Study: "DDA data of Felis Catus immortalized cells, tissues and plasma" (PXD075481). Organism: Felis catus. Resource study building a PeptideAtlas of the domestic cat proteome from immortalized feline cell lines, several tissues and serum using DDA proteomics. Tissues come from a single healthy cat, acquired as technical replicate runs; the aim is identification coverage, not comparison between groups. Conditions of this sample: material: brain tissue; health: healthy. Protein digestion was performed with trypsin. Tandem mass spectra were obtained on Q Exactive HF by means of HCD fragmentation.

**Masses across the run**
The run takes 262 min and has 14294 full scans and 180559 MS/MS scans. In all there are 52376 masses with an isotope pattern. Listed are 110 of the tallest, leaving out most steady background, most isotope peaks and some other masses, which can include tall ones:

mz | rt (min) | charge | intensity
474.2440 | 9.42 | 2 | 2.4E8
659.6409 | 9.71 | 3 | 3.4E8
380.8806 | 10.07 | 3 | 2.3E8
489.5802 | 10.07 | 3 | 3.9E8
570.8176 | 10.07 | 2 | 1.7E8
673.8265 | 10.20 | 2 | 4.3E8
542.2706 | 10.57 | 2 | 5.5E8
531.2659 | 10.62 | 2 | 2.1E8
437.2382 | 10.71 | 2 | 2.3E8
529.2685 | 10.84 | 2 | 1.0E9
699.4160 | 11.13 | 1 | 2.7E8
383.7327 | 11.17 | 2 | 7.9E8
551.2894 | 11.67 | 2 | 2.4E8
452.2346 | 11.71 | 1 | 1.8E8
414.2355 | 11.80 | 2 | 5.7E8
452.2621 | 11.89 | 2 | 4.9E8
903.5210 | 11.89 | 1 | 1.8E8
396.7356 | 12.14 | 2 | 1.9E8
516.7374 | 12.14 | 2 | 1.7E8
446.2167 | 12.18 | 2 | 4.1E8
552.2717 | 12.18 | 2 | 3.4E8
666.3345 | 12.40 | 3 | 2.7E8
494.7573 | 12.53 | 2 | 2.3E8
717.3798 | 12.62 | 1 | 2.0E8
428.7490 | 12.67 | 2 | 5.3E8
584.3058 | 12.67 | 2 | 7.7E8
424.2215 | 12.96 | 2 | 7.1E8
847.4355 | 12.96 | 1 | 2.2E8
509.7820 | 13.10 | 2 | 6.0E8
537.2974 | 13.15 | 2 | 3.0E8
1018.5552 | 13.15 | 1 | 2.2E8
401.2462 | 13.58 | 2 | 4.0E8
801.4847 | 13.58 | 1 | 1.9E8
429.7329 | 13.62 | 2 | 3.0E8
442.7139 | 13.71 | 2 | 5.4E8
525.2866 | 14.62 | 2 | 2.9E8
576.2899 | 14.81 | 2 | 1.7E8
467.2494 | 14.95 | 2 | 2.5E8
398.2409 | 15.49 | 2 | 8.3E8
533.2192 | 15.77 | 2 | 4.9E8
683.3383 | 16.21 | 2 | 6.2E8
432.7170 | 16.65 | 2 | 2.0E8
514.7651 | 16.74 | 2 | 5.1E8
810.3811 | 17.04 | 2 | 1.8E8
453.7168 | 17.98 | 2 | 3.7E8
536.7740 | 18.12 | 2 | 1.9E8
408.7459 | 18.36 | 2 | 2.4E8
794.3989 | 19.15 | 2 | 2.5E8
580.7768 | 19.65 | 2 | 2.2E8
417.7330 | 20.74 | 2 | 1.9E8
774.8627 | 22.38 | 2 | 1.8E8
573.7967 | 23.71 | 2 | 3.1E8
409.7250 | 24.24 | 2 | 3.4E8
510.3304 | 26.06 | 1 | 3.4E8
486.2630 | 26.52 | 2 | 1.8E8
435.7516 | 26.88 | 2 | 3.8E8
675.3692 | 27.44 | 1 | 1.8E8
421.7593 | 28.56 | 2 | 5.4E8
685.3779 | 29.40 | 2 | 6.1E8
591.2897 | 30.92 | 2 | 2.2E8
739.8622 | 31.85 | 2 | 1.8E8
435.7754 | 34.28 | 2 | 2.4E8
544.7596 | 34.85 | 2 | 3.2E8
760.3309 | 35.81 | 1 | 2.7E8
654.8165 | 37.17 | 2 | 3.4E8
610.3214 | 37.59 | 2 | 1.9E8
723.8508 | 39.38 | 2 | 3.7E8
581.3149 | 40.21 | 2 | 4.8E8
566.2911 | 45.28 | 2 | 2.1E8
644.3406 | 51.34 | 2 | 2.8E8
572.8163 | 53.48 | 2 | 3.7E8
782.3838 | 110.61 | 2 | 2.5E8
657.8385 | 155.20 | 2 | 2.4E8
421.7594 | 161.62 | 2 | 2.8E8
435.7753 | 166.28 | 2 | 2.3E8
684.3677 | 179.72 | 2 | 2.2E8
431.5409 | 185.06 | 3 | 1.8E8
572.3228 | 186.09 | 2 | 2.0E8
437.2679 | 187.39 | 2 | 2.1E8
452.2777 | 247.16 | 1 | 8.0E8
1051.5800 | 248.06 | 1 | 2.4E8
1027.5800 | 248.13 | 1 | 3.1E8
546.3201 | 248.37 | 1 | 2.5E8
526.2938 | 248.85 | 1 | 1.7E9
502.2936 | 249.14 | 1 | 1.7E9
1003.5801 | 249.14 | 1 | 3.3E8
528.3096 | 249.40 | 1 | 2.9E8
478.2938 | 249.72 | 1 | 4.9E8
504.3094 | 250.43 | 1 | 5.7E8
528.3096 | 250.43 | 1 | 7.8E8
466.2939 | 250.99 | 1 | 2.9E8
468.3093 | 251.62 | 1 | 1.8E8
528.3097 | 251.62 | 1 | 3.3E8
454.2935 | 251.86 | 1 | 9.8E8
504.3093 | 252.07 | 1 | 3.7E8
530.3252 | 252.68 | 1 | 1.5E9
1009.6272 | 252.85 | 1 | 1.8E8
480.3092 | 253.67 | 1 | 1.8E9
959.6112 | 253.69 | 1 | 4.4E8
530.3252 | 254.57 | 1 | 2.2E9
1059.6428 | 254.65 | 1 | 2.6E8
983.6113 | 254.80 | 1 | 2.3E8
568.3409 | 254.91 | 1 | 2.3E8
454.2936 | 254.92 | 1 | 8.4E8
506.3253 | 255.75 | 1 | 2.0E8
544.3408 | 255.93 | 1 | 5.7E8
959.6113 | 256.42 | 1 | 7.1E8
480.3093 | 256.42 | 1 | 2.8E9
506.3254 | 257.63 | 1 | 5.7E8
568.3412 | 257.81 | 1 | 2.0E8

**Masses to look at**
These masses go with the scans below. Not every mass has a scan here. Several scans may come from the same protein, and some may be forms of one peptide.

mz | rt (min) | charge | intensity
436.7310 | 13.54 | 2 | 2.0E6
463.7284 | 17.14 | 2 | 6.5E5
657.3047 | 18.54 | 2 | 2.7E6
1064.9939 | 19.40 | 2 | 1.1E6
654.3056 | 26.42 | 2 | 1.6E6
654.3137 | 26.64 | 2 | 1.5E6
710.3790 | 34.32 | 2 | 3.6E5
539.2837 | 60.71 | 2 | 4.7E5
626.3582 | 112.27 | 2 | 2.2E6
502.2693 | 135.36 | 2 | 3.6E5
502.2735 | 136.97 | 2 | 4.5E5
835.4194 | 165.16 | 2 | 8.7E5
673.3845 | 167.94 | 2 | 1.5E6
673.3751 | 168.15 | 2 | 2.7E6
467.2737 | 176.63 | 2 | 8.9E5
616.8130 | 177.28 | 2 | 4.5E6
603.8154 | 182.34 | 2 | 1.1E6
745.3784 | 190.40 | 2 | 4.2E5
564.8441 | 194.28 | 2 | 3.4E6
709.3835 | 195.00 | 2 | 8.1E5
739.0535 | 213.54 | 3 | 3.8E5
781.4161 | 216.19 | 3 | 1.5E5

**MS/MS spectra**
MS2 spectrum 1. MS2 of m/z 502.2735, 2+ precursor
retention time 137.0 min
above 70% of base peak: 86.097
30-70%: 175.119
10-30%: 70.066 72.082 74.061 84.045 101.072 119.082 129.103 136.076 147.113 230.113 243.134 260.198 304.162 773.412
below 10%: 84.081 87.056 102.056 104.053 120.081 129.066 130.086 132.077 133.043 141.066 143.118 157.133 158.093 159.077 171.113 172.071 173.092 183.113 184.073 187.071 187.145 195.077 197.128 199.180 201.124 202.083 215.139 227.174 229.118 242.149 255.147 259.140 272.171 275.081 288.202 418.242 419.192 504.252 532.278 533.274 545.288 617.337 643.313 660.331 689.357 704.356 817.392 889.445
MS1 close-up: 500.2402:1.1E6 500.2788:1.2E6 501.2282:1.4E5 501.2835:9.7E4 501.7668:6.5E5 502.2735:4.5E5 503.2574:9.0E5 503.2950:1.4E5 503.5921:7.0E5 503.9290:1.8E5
Proposed sequence: SGGLGVDVGSR - likely
Ion assignments: 72.082 = imm. V, 86.097 = imm. L/I, 158.093 = y1-NH3, 175.119 = y1, 184.073 = b3-H2O, 202.083 = b3, 418.242 = y4, 533.274 = y5, 689.357 = y7

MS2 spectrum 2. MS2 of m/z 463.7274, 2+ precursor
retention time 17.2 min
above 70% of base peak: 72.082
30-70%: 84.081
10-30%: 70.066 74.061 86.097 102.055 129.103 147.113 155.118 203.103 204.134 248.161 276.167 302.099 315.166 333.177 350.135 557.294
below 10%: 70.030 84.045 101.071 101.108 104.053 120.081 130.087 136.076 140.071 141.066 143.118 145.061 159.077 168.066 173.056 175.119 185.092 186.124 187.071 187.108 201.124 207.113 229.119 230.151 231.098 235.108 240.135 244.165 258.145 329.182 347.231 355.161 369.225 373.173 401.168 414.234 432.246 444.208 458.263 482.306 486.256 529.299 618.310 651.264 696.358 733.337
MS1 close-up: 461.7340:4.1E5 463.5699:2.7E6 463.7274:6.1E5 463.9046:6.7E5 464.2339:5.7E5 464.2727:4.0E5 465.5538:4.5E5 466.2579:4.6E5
Proposed sequence: TESFDVTK - confident
Ion assignments: 72.082 = imm. V, 74.061 = a1, 84.045 = imm. E-H2O, 84.081 = imm. K-NH3, 101.108 = imm. K, 102.055 = imm. E, 120.081 = imm. F, 129.103 = y1-H2O, 130.087 = y1-NH3, 147.113 = y1, 203.103 = a2, 230.151 = y2-H2O, 231.098 = b2, 248.161 = y2, 347.231 = y3, 350.135 = internal SFD, 696.358 = y6

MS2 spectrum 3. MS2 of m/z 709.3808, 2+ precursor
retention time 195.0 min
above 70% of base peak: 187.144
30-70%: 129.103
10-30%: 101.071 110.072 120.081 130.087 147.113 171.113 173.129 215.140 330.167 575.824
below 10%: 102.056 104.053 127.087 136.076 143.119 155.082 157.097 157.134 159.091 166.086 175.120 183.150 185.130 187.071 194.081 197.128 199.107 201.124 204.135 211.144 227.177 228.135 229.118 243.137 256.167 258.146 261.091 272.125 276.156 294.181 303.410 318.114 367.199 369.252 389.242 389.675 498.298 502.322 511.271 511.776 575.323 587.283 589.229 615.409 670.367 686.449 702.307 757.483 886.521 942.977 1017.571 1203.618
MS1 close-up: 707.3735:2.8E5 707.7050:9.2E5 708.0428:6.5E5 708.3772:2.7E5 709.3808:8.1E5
Proposed sequence: TLDAMEAALLLEK - confident
Ion assignments: 102.056 = imm. E, 104.053 = imm. M, 129.103 = y1-H2O, 130.087 = y1-NH3, 147.113 = y1, 157.134 = internal AL-CO, 185.130 = internal AL, 187.071 = internal DA, 187.144 = a2, 197.128 = b2-H2O, 201.124 = internal LD-CO, 215.140 = b2, 227.177 = internal LL, 229.118 = internal LD, 243.137 = internal LE, 256.167 = internal AAL, 258.146 = y2-H2O, 261.091 = internal ME, 272.125 = internal EAA, 276.156 = y2, 318.114 = internal DAM, 330.167 = b3, 369.252 = internal AALL, 389.242 = y3, 502.322 = y4, 615.409 = y5, 686.449 = y6, 757.483 = y7, 886.521 = y8, 1017.571 = y9, 1203.618 = y11

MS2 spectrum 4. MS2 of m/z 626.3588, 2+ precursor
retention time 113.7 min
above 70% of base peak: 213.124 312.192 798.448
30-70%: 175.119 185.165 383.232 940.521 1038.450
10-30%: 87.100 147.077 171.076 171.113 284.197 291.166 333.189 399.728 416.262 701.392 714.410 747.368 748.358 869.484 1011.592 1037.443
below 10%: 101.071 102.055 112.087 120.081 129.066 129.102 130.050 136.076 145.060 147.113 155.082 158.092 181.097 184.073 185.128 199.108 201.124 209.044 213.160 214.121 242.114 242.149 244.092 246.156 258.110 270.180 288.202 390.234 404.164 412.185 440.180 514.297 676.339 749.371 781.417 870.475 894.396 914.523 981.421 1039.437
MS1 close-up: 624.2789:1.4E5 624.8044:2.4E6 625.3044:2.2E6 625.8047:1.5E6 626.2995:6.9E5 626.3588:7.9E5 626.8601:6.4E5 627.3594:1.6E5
Proposed sequence: [+42.0106]-AVVAAPGLDQLR - confident
Ion assignments: 101.071 = imm. Q, 112.087 = imm. R-NH3, 155.082 = internal PG, 158.092 = y1-NH3, 171.113 = internal VA, 175.119 = y1, 185.128 = a2, 213.124 = b2, 242.149 = internal QL, 244.092 = internal DQ, 270.180 = internal VVA, 284.197 = a3, 288.202 = y2, 312.192 = b3, 383.232 = b4, 399.728 = y7 2+, 416.262 = y3, 701.392 = y6, 781.417 = y7-NH3, 798.448 = y7, 869.484 = y8, 940.521 = y9

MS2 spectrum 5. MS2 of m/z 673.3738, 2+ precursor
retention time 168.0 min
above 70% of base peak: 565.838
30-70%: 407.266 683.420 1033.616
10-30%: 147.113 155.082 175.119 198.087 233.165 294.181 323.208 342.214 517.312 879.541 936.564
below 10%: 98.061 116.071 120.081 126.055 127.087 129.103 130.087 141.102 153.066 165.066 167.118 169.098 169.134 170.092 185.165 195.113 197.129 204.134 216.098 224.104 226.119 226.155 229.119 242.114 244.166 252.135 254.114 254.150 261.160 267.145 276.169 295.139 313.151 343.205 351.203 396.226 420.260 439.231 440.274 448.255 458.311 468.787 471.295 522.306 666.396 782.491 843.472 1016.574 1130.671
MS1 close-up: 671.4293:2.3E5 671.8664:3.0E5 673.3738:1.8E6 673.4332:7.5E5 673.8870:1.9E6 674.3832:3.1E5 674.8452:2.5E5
Proposed sequence: GSAPPGPVPQGLIR - probable
Ion assignments: 127.087 = internal PG-CO, 141.102 = internal AP-CO, 155.082 = internal PG, 167.118 = internal PP-CO, 169.098 = internal AP, 169.134 = internal PV-CO, 175.119 = y1, 195.113 = internal PP, 197.129 = internal PV, 198.087 = b3-H2O, 216.098 = b3, 226.119 = internal PQ, 252.135 = internal PPG, 254.150 = internal GPV, 294.181 = internal PVP, 295.139 = b4-H2O, 313.151 = b4, 351.203 = internal PGPV, 396.226 = internal PQGL, 440.274 = y8 2+, 448.255 = internal PPGPV, 458.311 = y4, 468.787 = y9 2+, 517.312 = y10 2+, 565.838 = y11 2+, 666.396 = y6-NH3, 683.420 = y6, 782.491 = y7, 879.541 = y8, 936.564 = y9, 1033.616 = y10, 1130.671 = y11

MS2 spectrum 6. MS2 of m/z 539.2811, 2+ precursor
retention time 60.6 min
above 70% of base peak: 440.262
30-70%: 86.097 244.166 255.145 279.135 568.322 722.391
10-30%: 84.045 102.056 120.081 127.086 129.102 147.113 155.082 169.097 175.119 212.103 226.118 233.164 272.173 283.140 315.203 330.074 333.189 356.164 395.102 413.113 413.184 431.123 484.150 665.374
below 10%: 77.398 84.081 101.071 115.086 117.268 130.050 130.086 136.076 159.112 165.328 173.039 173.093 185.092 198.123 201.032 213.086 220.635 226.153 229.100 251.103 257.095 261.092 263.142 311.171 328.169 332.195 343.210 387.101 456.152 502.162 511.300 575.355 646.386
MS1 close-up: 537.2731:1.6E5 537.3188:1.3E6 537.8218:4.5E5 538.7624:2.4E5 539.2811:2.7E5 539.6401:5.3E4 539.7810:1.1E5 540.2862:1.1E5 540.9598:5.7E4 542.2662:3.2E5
Proposed sequence: C[+39.9949]LVGPGAPAPR - likely
Ion assignments: 86.097 = imm. L/I, 127.086 = internal GP-CO, 155.082 = internal GP, 169.097 = internal AP, 175.119 = y1, 212.103 = internal GPG, 226.118 = internal PGA, 229.100 = a2, 255.145 = y2-NH3, 257.095 = b2, 272.173 = y2, 283.140 = internal GPGA, 311.171 = internal VGPG, 328.169 = a3, 333.189 = y7 2+, 343.210 = y3, 356.164 = b3, 413.184 = b4, 440.262 = y4, 511.300 = y5, 568.322 = y6, 665.374 = y7, 722.391 = y8

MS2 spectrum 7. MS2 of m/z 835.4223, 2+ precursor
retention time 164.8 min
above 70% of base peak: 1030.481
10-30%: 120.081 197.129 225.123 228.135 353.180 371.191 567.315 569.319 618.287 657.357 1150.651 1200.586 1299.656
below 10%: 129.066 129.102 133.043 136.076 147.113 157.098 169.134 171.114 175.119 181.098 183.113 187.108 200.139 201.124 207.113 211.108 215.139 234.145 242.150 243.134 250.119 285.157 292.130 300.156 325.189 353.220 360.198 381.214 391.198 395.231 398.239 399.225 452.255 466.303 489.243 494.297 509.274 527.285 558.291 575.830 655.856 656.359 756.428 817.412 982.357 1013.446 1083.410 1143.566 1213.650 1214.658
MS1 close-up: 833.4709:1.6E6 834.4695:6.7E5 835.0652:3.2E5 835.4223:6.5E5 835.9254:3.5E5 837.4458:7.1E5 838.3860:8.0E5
Proposed sequence: ELQVGIPVTDEEGQR - confident
Ion assignments: 129.102 = internal VG-CO, 157.098 = internal VG, 169.134 = internal PV-CO, 171.114 = internal GI, 175.119 = y1, 183.113 = internal VT-H2O, 197.129 = internal PV, 200.139 = internal QV-CO, 201.124 = internal VT, 215.139 = a2, 225.123 = b2-H2O, 228.135 = internal QV, 242.150 = internal LQ, 243.134 = b2, 285.157 = internal QVG, 353.180 = b3-H2O, 360.198 = y3, 371.191 = b3, 398.239 = internal LQVG, 452.255 = b4-H2O, 489.243 = y4, 509.274 = b5-H2O, 527.285 = b5, 618.287 = y5, 1013.446 = y9-NH3, 1030.481 = y9, 1143.566 = y10, 1200.586 = y11, 1299.656 = y12

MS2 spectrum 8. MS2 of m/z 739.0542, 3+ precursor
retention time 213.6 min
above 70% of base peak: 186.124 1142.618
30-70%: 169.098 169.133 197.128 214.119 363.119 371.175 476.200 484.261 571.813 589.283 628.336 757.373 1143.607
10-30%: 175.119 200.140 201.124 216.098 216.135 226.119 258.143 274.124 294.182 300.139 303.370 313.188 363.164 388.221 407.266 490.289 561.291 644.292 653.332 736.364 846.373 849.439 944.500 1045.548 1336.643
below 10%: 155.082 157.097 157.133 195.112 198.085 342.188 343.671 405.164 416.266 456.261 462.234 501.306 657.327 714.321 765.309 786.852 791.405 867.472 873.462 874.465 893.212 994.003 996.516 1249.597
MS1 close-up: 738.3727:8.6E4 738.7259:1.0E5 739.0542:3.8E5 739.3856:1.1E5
Proposed sequence: IC[+57.0215]MAIPAMAIPPVIMDTLEK picked at isotope +1 - confident
Ion assignments: 258.143 = y2-H2O, 274.124 = b2, 294.182 = internal PPV, 300.139 = internal PAM, 363.119 = internal C[+57.0215]MA, 371.175 = internal PAMA, 405.164 = b3, 407.266 = internal IPPV, 476.200 = b4, 484.261 = internal PAMAI, 490.289 = y4, 561.291 = a5, 571.813 = y10 2+, 589.283 = b5, 653.332 = internal PPVIMD, 657.327 = internal PVIMDT, 736.364 = y6, 757.373 = b7, 849.439 = y7, 1045.548 = y9, 1142.618 = y10

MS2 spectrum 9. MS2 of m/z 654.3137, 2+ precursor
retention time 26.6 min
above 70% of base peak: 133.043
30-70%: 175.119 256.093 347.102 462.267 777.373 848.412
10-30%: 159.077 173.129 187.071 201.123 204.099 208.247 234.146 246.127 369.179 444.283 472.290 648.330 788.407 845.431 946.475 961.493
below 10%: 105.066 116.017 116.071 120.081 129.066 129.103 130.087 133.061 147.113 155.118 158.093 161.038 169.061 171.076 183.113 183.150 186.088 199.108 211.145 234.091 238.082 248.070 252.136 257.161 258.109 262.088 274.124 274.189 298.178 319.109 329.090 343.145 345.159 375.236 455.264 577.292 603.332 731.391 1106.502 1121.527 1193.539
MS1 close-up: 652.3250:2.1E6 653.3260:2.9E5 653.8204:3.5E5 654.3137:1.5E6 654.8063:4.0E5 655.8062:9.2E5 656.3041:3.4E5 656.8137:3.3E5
Proposed sequence: DAC[+57.0215]LAEADSTVR - probable
Ion assignments: 133.043 = imm. C(cam), 158.093 = y1-NH3, 159.077 = a2, 169.061 = b2-H2O, 175.119 = y1, 187.071 = b2, 246.127 = internal C[+57.0215]L-CO, 257.161 = y2-NH3, 274.124 = internal C[+57.0215]L, 274.189 = y2, 319.109 = a3, 329.090 = b3-H2O, 345.159 = internal AC[+57.0215]L, 347.102 = b3, 375.236 = y3, 462.267 = y4, 577.292 = y5, 648.330 = y6, 777.373 = y7, 848.412 = y8, 961.493 = y9, 1121.527 = y10
Probably co-isolated: ISC[+57.0215]TGGQMPTVR [z=2] - 201.123 = b2, 472.290 = y4, 603.332 = y5, 731.391 = y6, 788.407 = y7, 845.431 = y8, 946.475 = y9, 1106.502 = y10, 1193.539 = y11

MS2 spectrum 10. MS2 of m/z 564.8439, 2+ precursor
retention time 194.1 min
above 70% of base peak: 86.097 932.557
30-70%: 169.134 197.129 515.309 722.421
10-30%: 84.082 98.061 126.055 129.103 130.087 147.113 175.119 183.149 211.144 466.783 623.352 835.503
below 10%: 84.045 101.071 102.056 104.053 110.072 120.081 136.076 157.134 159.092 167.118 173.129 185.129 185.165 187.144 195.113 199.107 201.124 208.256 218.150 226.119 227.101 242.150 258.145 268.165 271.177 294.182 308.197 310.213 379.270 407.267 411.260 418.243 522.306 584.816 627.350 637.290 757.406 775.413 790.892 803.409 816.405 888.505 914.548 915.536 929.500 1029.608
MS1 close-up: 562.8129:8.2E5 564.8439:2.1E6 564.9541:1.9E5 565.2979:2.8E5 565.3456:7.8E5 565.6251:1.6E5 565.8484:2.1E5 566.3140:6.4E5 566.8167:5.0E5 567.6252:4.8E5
Proposed sequence: VPPLVTSFIR - confident
Ion assignments: 86.097 = imm. L/I, 120.081 = imm. F, 167.118 = internal PP-CO, 169.134 = a2, 173.129 = internal VT-CO, 175.119 = y1, 183.149 = internal PL-CO, 195.113 = internal PP, 197.129 = b2, 201.124 = internal VT, 211.144 = internal PL, 271.177 = y2-NH3, 294.182 = b3, 308.197 = internal PPL, 310.213 = internal PLV, 379.270 = a4, 407.267 = b4, 411.260 = internal PLVT, 418.243 = y3-NH3, 466.783 = y8 2+, 515.309 = y9 2+, 522.306 = y4, 623.352 = y5, 722.421 = y6, 835.503 = y7, 914.548 = y8-H2O, 915.536 = y8-NH3, 932.557 = y8, 1029.608 = y9

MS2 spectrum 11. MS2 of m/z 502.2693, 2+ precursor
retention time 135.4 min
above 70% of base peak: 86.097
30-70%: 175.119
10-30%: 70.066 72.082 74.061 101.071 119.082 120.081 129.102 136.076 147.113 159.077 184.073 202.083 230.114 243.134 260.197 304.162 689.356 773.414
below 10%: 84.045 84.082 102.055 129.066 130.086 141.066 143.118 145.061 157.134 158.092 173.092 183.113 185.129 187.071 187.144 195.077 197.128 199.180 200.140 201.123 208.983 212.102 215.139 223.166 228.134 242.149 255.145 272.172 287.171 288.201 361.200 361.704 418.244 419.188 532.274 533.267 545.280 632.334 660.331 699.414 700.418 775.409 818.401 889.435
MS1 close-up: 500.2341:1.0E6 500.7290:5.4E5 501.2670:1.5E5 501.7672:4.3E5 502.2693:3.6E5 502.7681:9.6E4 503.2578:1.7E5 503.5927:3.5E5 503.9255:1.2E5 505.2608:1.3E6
Proposed sequence: SGGLGVDVGSR - confident
Ion assignments: 72.082 = imm. V, 86.097 = imm. L/I, 145.061 = b2, 158.092 = y1-NH3, 175.119 = y1, 184.073 = b3-H2O, 202.083 = b3, 228.134 = internal GGL, 418.244 = y4, 533.267 = y5, 632.334 = y6, 689.356 = y7

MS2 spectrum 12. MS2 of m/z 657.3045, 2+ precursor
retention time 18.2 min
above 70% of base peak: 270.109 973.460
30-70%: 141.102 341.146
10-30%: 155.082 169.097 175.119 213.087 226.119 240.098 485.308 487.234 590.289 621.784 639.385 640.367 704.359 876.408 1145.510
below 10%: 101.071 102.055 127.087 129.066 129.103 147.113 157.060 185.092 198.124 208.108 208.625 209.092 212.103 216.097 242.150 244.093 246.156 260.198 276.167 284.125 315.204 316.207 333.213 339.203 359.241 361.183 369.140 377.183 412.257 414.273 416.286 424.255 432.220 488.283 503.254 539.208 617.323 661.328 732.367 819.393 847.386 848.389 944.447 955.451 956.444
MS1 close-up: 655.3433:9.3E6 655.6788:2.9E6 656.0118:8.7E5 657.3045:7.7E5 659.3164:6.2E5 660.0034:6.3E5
Proposed sequence: APGDPGDSEELAR - confident
Ion assignments: 102.055 = imm. E, 127.087 = internal PG-CO, 141.102 = a2, 155.082 = internal PG, 169.097 = b2, 175.119 = y1, 185.092 = internal DP-CO, 198.124 = a3, 208.108 = b3-H2O, 213.087 = internal DP, 226.119 = b3, 246.156 = y2, 270.109 = internal PGD, 341.146 = b4, 359.241 = y3, 487.234 = y9 2+, 488.283 = y4, 539.208 = internal PGDPGD, 617.323 = y5, 621.784 = y12 2+, 704.359 = y6, 819.393 = y7, 876.408 = y8, 955.451 = y9-H2O, 973.460 = y9, 1145.510 = y11

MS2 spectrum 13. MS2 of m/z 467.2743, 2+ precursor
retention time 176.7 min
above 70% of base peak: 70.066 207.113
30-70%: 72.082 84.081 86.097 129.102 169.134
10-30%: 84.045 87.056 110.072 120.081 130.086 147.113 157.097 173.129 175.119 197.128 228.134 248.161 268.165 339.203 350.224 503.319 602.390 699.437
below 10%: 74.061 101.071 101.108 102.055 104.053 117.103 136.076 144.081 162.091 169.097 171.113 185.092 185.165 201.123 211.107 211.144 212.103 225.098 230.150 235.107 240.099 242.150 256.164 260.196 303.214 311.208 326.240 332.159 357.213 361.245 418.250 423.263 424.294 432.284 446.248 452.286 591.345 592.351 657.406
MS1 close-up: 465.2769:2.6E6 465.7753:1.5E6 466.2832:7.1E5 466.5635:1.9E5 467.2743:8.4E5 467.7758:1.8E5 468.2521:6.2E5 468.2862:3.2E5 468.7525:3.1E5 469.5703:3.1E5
Proposed sequence: SFPVAALTK - confident
Ion assignments: 70.066 = imm. P, 72.082 = imm. V, 74.061 = imm. T, 84.081 = imm. K-NH3, 86.097 = imm. L/I, 101.108 = imm. K, 120.081 = imm. F, 129.102 = y1-H2O, 130.086 = y1-NH3, 147.113 = y1, 169.134 = internal PV-CO, 171.113 = internal VA, 197.128 = internal PV, 207.113 = a2, 230.150 = y2-H2O, 235.107 = b2, 242.150 = internal VAA, 248.161 = y2, 256.164 = internal AAL, 268.165 = internal PVA, 332.159 = b3, 339.203 = internal PVAA, 350.224 = y7 2+, 357.213 = internal AALT, 361.245 = y3, 432.284 = y4, 452.286 = internal PVAAL, 503.319 = y5, 602.390 = y6, 699.437 = y7

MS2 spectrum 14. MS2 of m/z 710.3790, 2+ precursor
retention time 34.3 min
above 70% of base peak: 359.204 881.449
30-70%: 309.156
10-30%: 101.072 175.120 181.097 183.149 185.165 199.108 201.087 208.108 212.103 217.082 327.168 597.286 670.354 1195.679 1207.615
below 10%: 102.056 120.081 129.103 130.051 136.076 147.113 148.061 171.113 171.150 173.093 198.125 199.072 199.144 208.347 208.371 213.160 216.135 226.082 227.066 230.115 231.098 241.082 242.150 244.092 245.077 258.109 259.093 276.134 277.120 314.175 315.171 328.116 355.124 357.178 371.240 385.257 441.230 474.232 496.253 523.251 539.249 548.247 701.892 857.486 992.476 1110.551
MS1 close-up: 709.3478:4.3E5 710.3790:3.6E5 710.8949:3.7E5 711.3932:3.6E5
Proposed sequence: VLPTQPNPVDPSR - confident
Ion assignments: 101.072 = imm. Q, 171.113 = internal PT-CO, 175.120 = y1, 181.097 = internal PT-H2O, 185.165 = a2, 199.108 = internal PT, 212.103 = internal PN, 213.160 = b2, 230.115 = internal TQ, 309.156 = internal PNP, 327.168 = y6-NH3 2+, 359.204 = y3, 441.230 = y8 2+, 474.232 = y4, 496.253 = y9-H2O 2+, 523.251 = internal PNPVD, 670.354 = y6, 881.449 = y8, 992.476 = y9-NH3, 1110.551 = y10, 1207.615 = y11

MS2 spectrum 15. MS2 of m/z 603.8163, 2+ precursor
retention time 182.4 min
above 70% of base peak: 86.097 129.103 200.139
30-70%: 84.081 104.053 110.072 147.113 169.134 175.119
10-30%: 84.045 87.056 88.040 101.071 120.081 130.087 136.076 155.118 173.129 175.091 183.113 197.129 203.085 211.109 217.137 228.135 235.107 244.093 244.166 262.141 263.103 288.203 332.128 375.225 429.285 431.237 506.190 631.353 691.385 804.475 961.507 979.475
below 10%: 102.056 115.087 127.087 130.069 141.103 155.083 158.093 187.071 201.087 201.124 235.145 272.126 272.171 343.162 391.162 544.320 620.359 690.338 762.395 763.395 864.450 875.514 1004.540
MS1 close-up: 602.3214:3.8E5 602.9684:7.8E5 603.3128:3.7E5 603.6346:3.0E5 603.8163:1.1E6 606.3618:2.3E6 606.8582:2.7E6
Proposed sequence: MAEALAQGFIR - confident
Ion assignments: 84.045 = imm. E-H2O, 86.097 = imm. L/I, 101.071 = imm. Q, 102.056 = imm. E, 104.053 = imm. M, 120.081 = imm. F, 158.093 = y1-NH3, 175.091 = a2, 175.119 = y1, 203.085 = b2, 272.126 = internal AEA, 288.203 = y2, 332.128 = b3, 620.359 = y5, 691.385 = y6, 804.475 = y7, 875.514 = y8, 1004.540 = y9

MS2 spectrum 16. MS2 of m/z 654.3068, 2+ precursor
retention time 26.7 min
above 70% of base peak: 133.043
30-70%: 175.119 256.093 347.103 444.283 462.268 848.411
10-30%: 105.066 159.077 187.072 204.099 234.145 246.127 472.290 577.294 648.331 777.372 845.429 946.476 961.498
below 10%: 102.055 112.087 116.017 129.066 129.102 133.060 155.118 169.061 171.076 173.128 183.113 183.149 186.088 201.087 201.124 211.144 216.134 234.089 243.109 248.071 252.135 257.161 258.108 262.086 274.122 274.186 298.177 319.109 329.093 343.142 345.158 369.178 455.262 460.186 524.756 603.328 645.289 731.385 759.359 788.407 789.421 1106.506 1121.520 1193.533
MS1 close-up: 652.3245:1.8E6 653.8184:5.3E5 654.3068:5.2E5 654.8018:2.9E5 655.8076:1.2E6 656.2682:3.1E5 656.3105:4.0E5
The same precursor as scan 9 and at about the same time. The peaks in common include scan 9's y2, y4, y5, y6, y7, y8, y9 and y10.
Proposed sequence: DAC[+57.0215]LAEADSTVR - confident
Ion assignments: 102.055 = imm. E, 112.087 = imm. R-NH3, 133.043 = imm. C(cam), 159.077 = a2, 169.061 = b2-H2O, 175.119 = y1, 187.072 = b2, 201.087 = internal AE, 246.127 = internal C[+57.0215]L-CO, 257.161 = y2-NH3, 274.122 = internal C[+57.0215]L, 274.186 = y2, 319.109 = a3, 329.093 = b3-H2O, 345.158 = internal AC[+57.0215]L, 347.103 = b3, 460.186 = b4, 462.268 = y4, 577.294 = y5, 645.289 = prec-H2O 2+, 648.331 = y6, 759.359 = y7-H2O, 777.372 = y7, 848.411 = y8, 961.498 = y9, 1121.520 = y10
Probably co-isolated: ISC[+57.0215]TGGQMPTVR [z=2] - 201.124 = b2, 472.290 = y4, 603.328 = y5, 731.385 = y6, 788.407 = y7, 845.429 = y8, 946.476 = y9, 1106.506 = y10, 1193.533 = y11

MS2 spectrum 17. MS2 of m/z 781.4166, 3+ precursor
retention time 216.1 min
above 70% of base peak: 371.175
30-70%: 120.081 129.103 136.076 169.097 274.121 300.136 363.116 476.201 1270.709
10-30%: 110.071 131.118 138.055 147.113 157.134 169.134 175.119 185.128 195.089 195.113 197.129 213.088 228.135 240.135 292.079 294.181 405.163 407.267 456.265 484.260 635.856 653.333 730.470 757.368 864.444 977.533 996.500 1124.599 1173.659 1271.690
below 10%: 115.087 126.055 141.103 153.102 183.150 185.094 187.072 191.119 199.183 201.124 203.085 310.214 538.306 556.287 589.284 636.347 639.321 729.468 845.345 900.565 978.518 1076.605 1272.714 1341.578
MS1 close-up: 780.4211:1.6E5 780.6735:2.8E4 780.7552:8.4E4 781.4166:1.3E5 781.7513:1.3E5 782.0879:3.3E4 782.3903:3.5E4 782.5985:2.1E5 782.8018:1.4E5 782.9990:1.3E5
Proposed sequence: IC[+57.0215]MAIPAMAIPPVIMDTLEKK - confident
Ion assignments: 129.103 = y1-H2O, 147.113 = y1, 274.121 = b2, 294.181 = internal PPV, 300.136 = internal PAM, 310.214 = internal PVI, 363.116 = internal C[+57.0215]MA, 371.175 = internal PAMA, 405.163 = b3, 407.267 = internal IPPV, 476.201 = b4, 484.260 = internal PAMAI, 538.306 = internal PPVIM, 589.284 = b5, 635.856 = y11 2+, 653.333 = internal PPVIMD, 757.368 = b7, 864.444 = y7, 977.533 = y8, 1076.605 = y9, 1173.659 = y10, 1270.709 = y11

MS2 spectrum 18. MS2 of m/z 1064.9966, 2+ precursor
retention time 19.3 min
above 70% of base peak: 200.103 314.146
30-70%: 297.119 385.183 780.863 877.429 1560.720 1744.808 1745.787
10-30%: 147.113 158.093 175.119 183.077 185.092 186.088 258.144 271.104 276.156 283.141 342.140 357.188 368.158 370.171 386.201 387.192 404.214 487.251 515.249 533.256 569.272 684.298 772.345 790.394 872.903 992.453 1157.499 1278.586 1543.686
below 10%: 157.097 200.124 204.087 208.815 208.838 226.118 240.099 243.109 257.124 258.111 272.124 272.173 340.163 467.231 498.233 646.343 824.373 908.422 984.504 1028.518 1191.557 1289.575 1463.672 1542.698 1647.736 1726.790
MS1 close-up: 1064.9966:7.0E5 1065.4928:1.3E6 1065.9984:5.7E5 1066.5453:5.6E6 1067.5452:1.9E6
Proposed sequence: AQNAPSPGQSQADSGSLEQEK - confident
Ion assignments: 147.113 = y1, 157.097 = internal PS-CO, 158.093 = internal NA-CO, 183.077 = b2-NH3, 185.092 = internal PS, 186.088 = internal NA, 200.103 = b2, 240.099 = internal EQ-H2O, 243.109 = internal QN, 258.111 = internal EQ, 258.144 = y2-H2O, 276.156 = y2, 283.141 = internal NAP, 297.119 = b3-NH3, 314.146 = b3, 357.188 = a4, 368.158 = b4-NH3, 370.171 = internal NAPS, 385.183 = b4, 386.201 = y3-H2O, 387.192 = y3-NH3, 404.214 = y3, 498.233 = internal PGQSQ, 515.249 = y4-H2O, 533.256 = y4, 569.272 = b6, 646.343 = y5, 772.345 = y15-NH3 2+, 780.863 = y15 2+, 790.394 = y7, 824.373 = y16 2+, 872.903 = y17 2+, 877.429 = y8, 908.422 = y18 2+, 992.453 = y9, 1191.557 = y11, 1278.586 = y12, 1463.672 = y14, 1542.698 = y15-H2O, 1543.686 = y15-NH3, 1560.720 = y15, 1647.736 = y16, 1726.790 = y17-H2O, 1744.808 = y17

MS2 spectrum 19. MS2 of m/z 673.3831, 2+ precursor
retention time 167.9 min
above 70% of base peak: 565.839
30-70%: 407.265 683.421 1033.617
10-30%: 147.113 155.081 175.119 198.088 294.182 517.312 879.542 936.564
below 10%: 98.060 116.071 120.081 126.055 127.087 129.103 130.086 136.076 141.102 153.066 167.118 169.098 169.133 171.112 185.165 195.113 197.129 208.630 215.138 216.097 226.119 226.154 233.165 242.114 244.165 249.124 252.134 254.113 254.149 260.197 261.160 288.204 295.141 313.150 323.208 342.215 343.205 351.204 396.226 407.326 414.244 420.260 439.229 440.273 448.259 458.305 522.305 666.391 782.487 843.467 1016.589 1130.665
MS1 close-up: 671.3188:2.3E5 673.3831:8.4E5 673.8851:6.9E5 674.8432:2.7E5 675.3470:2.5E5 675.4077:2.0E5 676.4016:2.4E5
The same precursor as scan 5 and at about the same time. Recurring here: that scan's y7, y8, y8 2+, y9, y10, y10 2+, y11 and y11 2+.
Proposed sequence: GSAPPGPVPQGLIR - confident
Ion assignments: 127.087 = internal PG-CO, 141.102 = internal AP-CO, 155.081 = internal PG, 167.118 = internal PP-CO, 169.098 = internal AP, 169.133 = internal PV-CO, 171.112 = internal GL, 175.119 = y1, 195.113 = internal PP, 197.129 = internal PV, 198.088 = b3-H2O, 216.097 = b3, 226.119 = internal PQ, 252.134 = internal PPG, 254.149 = internal GPV, 288.204 = y2, 294.182 = internal PVP, 295.141 = b4-H2O, 313.150 = b4, 351.204 = internal PGPV, 396.226 = internal PQGL, 440.273 = y8 2+, 448.259 = internal PPGPV, 458.305 = y4, 517.312 = y10 2+, 565.839 = y11 2+, 666.391 = y6-NH3, 683.421 = y6, 782.487 = y7, 879.542 = y8, 936.564 = y9, 1016.589 = y10-NH3, 1033.617 = y10, 1130.665 = y11

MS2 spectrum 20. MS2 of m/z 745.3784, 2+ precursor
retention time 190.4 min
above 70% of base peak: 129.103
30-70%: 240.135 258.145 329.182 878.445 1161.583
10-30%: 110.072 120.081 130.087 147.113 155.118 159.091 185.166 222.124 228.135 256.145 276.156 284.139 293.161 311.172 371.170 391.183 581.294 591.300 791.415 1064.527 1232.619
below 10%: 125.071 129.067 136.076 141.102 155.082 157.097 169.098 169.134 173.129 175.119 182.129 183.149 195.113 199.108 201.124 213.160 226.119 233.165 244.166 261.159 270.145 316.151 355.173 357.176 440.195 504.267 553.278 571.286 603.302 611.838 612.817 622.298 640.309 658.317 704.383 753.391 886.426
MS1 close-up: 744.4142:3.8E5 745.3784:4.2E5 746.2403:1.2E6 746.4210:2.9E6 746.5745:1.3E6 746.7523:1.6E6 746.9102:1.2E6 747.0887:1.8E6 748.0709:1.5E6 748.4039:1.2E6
Proposed sequence: EKAPWSSLSIDEK - confident
Ion assignments: 129.103 = y1-H2O, 130.087 = y1-NH3, 141.102 = internal AP-CO, 147.113 = y1, 159.091 = imm. W, 169.098 = internal AP, 173.129 = internal SL-CO, 201.124 = internal SL, 240.135 = b2-H2O, 256.145 = internal PW-CO, 258.145 = b2, 276.156 = y2, 284.139 = internal PW, 311.172 = b3-H2O, 316.151 = internal SID, 329.182 = b3, 371.170 = internal PWS, 391.183 = y3, 504.267 = y4, 571.286 = internal PWSSL, 581.294 = y10 2+, 591.300 = y5, 658.317 = internal PWSSLS, 704.383 = y6, 791.415 = y7, 878.445 = y8, 1064.527 = y9, 1161.583 = y10, 1232.619 = y11

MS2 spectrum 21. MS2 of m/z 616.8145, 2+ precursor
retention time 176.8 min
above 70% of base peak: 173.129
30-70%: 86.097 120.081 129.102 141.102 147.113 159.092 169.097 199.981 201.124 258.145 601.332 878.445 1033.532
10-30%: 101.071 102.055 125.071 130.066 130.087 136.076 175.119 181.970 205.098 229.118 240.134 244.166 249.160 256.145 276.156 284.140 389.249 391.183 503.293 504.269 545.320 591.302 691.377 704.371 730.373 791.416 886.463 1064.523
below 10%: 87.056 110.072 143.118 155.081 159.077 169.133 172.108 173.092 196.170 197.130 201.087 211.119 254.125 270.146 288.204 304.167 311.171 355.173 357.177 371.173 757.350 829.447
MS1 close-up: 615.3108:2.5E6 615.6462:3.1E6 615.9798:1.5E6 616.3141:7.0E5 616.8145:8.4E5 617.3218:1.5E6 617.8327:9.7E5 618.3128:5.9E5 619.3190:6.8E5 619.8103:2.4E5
Relative to scan 20, the neutral mass is about 257.13 Da lighter. Recurring here: that scan's y1, y2, y3, y4, y5, y7, y8 and y9.
Proposed sequence: APWSSLSIDEK - confident
Ion assignments: 86.097 = imm. L/I, 102.055 = imm. E, 129.102 = y1-H2O, 130.087 = y1-NH3, 141.102 = a2, 147.113 = y1, 159.092 = imm. W, 169.097 = b2, 258.145 = y2-H2O, 276.156 = y2, 355.173 = b3, 371.173 = internal PWS, 391.183 = y3, 504.269 = y4, 591.302 = y5, 791.416 = y7, 878.445 = y8, 1064.523 = y9
Probably co-isolated: TVFGVEPDLTR [z=2] - 175.119 = y1, 201.124 = b2, 389.249 = y3, 601.332 = y5, 730.373 = b7, 829.447 = y7, 886.463 = y8, 1033.532 = y9

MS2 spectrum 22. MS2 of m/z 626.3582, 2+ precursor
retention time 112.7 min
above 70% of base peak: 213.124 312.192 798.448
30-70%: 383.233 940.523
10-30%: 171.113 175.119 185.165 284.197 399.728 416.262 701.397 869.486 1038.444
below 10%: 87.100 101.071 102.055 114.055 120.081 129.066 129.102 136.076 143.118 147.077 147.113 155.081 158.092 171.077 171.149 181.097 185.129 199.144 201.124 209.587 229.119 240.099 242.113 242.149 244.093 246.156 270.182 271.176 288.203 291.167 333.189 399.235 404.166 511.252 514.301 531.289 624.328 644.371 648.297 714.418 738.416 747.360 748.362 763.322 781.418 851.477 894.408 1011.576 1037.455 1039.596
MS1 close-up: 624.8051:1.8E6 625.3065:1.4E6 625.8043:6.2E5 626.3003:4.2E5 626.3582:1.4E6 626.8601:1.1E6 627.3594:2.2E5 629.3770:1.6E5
The same precursor as scan 4. The peaks in common include that scan's y1, y2, y3, y6, y7, y7 2+, y8 and y9.
Proposed sequence: [+42.0106]-AVVAAPGLDQLR - confident
Ion assignments: 101.071 = imm. Q, 114.055 = b1, 143.118 = internal VA-CO, 155.081 = internal PG, 158.092 = y1-NH3, 171.113 = internal VA, 171.149 = internal VV-CO, 175.119 = y1, 185.129 = a2, 199.144 = internal VV, 201.124 = internal LD-CO, 213.124 = b2, 229.119 = internal LD, 242.149 = internal QL, 244.093 = internal DQ, 270.182 = internal VVA, 271.176 = y2-NH3, 284.197 = a3, 288.203 = y2, 312.192 = b3, 383.233 = b4, 399.235 = y3-NH3, 399.728 = y7 2+, 416.262 = y3, 511.252 = internal PGLDQ, 531.289 = y4, 644.371 = y5, 701.397 = y6, 781.418 = y7-NH3, 798.448 = y7, 851.477 = y8-H2O, 869.486 = y8, 940.523 = y9, 1039.596 = y10

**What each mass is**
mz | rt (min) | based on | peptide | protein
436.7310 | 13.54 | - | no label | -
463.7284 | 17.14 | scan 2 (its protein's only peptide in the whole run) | TESFDVTK | CLDND1 (rests on one peptide)
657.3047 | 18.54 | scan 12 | APGDPGDSEELAR | C1orf198
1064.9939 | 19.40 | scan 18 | AQNAPSPGQSQADSGSLEQEK | SBF1
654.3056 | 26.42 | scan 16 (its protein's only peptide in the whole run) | DAC[+57.0215]LAEADSTVR | WH2 domain-containing protein (A0ABI7XFK7) (rests on one peptide)
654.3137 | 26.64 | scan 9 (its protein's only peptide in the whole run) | DAC[+57.0215]LAEADSTVR | WH2 domain-containing protein (A0ABI7XFK7) (rests on one peptide)
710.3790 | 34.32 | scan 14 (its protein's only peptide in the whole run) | VLPTQPNPVDPSR | EMC1 (rests on one peptide)
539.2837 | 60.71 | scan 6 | C[+39.9949]LVGPGAPAPR (uncertain) | C1orf198, if the peptide is right
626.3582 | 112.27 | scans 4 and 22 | [+42.0106]-AVVAAPGLDQLR | PYCR3
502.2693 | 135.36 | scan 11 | SGGLGVDVGSR | SBF1
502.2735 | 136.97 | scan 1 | SGGLGVDVGSR (uncertain) | SBF1, if the peptide is right
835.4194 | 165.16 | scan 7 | ELQVGIPVTDEEGQR | SFXN3
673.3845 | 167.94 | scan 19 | GSAPPGPVPQGLIR | GSTO1
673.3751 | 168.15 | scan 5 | GSAPPGPVPQGLIR | GSTO1
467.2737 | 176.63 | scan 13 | SFPVAALTK | SBF1
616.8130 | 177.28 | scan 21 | APWSSLSIDEK | COX4I1
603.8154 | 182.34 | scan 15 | MAEALAQGFIR | PYCR3
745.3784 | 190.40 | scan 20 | EKAPWSSLSIDEK | COX4I1
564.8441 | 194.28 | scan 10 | VPPLVTSFIR | GSTO1
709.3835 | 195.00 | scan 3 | TLDAMEAALLLEK | FTL
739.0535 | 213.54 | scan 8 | IC[+57.0215]MAIPAMAIPPVIMDTLEK picked at isotope +1 | SFXN3
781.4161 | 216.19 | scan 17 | IC[+57.0215]MAIPAMAIPPVIMDTLEKK | SFXN3

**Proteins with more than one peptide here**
- Scans 4, 15 and 22: 2 peptides of Pyrroline-5-carboxylate reductase (PYCR3, A0ABI7VU80). These scans cover residues 2-13 and 22-32 of its 281 residues.
- Scans 5, 10 and 19: 2 peptides of Glutathione-dependent dehydroascorbate reductase (GSTO1, A0ABI7VZB1). These scans cover residues 87-100 and 198-207 of its 316 residues.
- Scans 7, 8 and 17: 3 peptides of Sidoreflexin (SFXN3, A0ABI7WZG2). These scans cover residues 253-267 and 287-307 of its 375 residues.
- Scans 11, 13 and 18: 3 peptides of SET binding factor 1 (SBF1, A0ABI7YBL5). These scans cover residues 962-970, 1230-1250 and 1320-1330 of its 1900 residues. Scan 1 may belong here too.
- Scans 20 and 21: 2 peptides of Cytochrome c oxidase subunit 4 (COX4I1, A0ABI7WGZ5). These scans cover residues 75-87 of its 178 residues.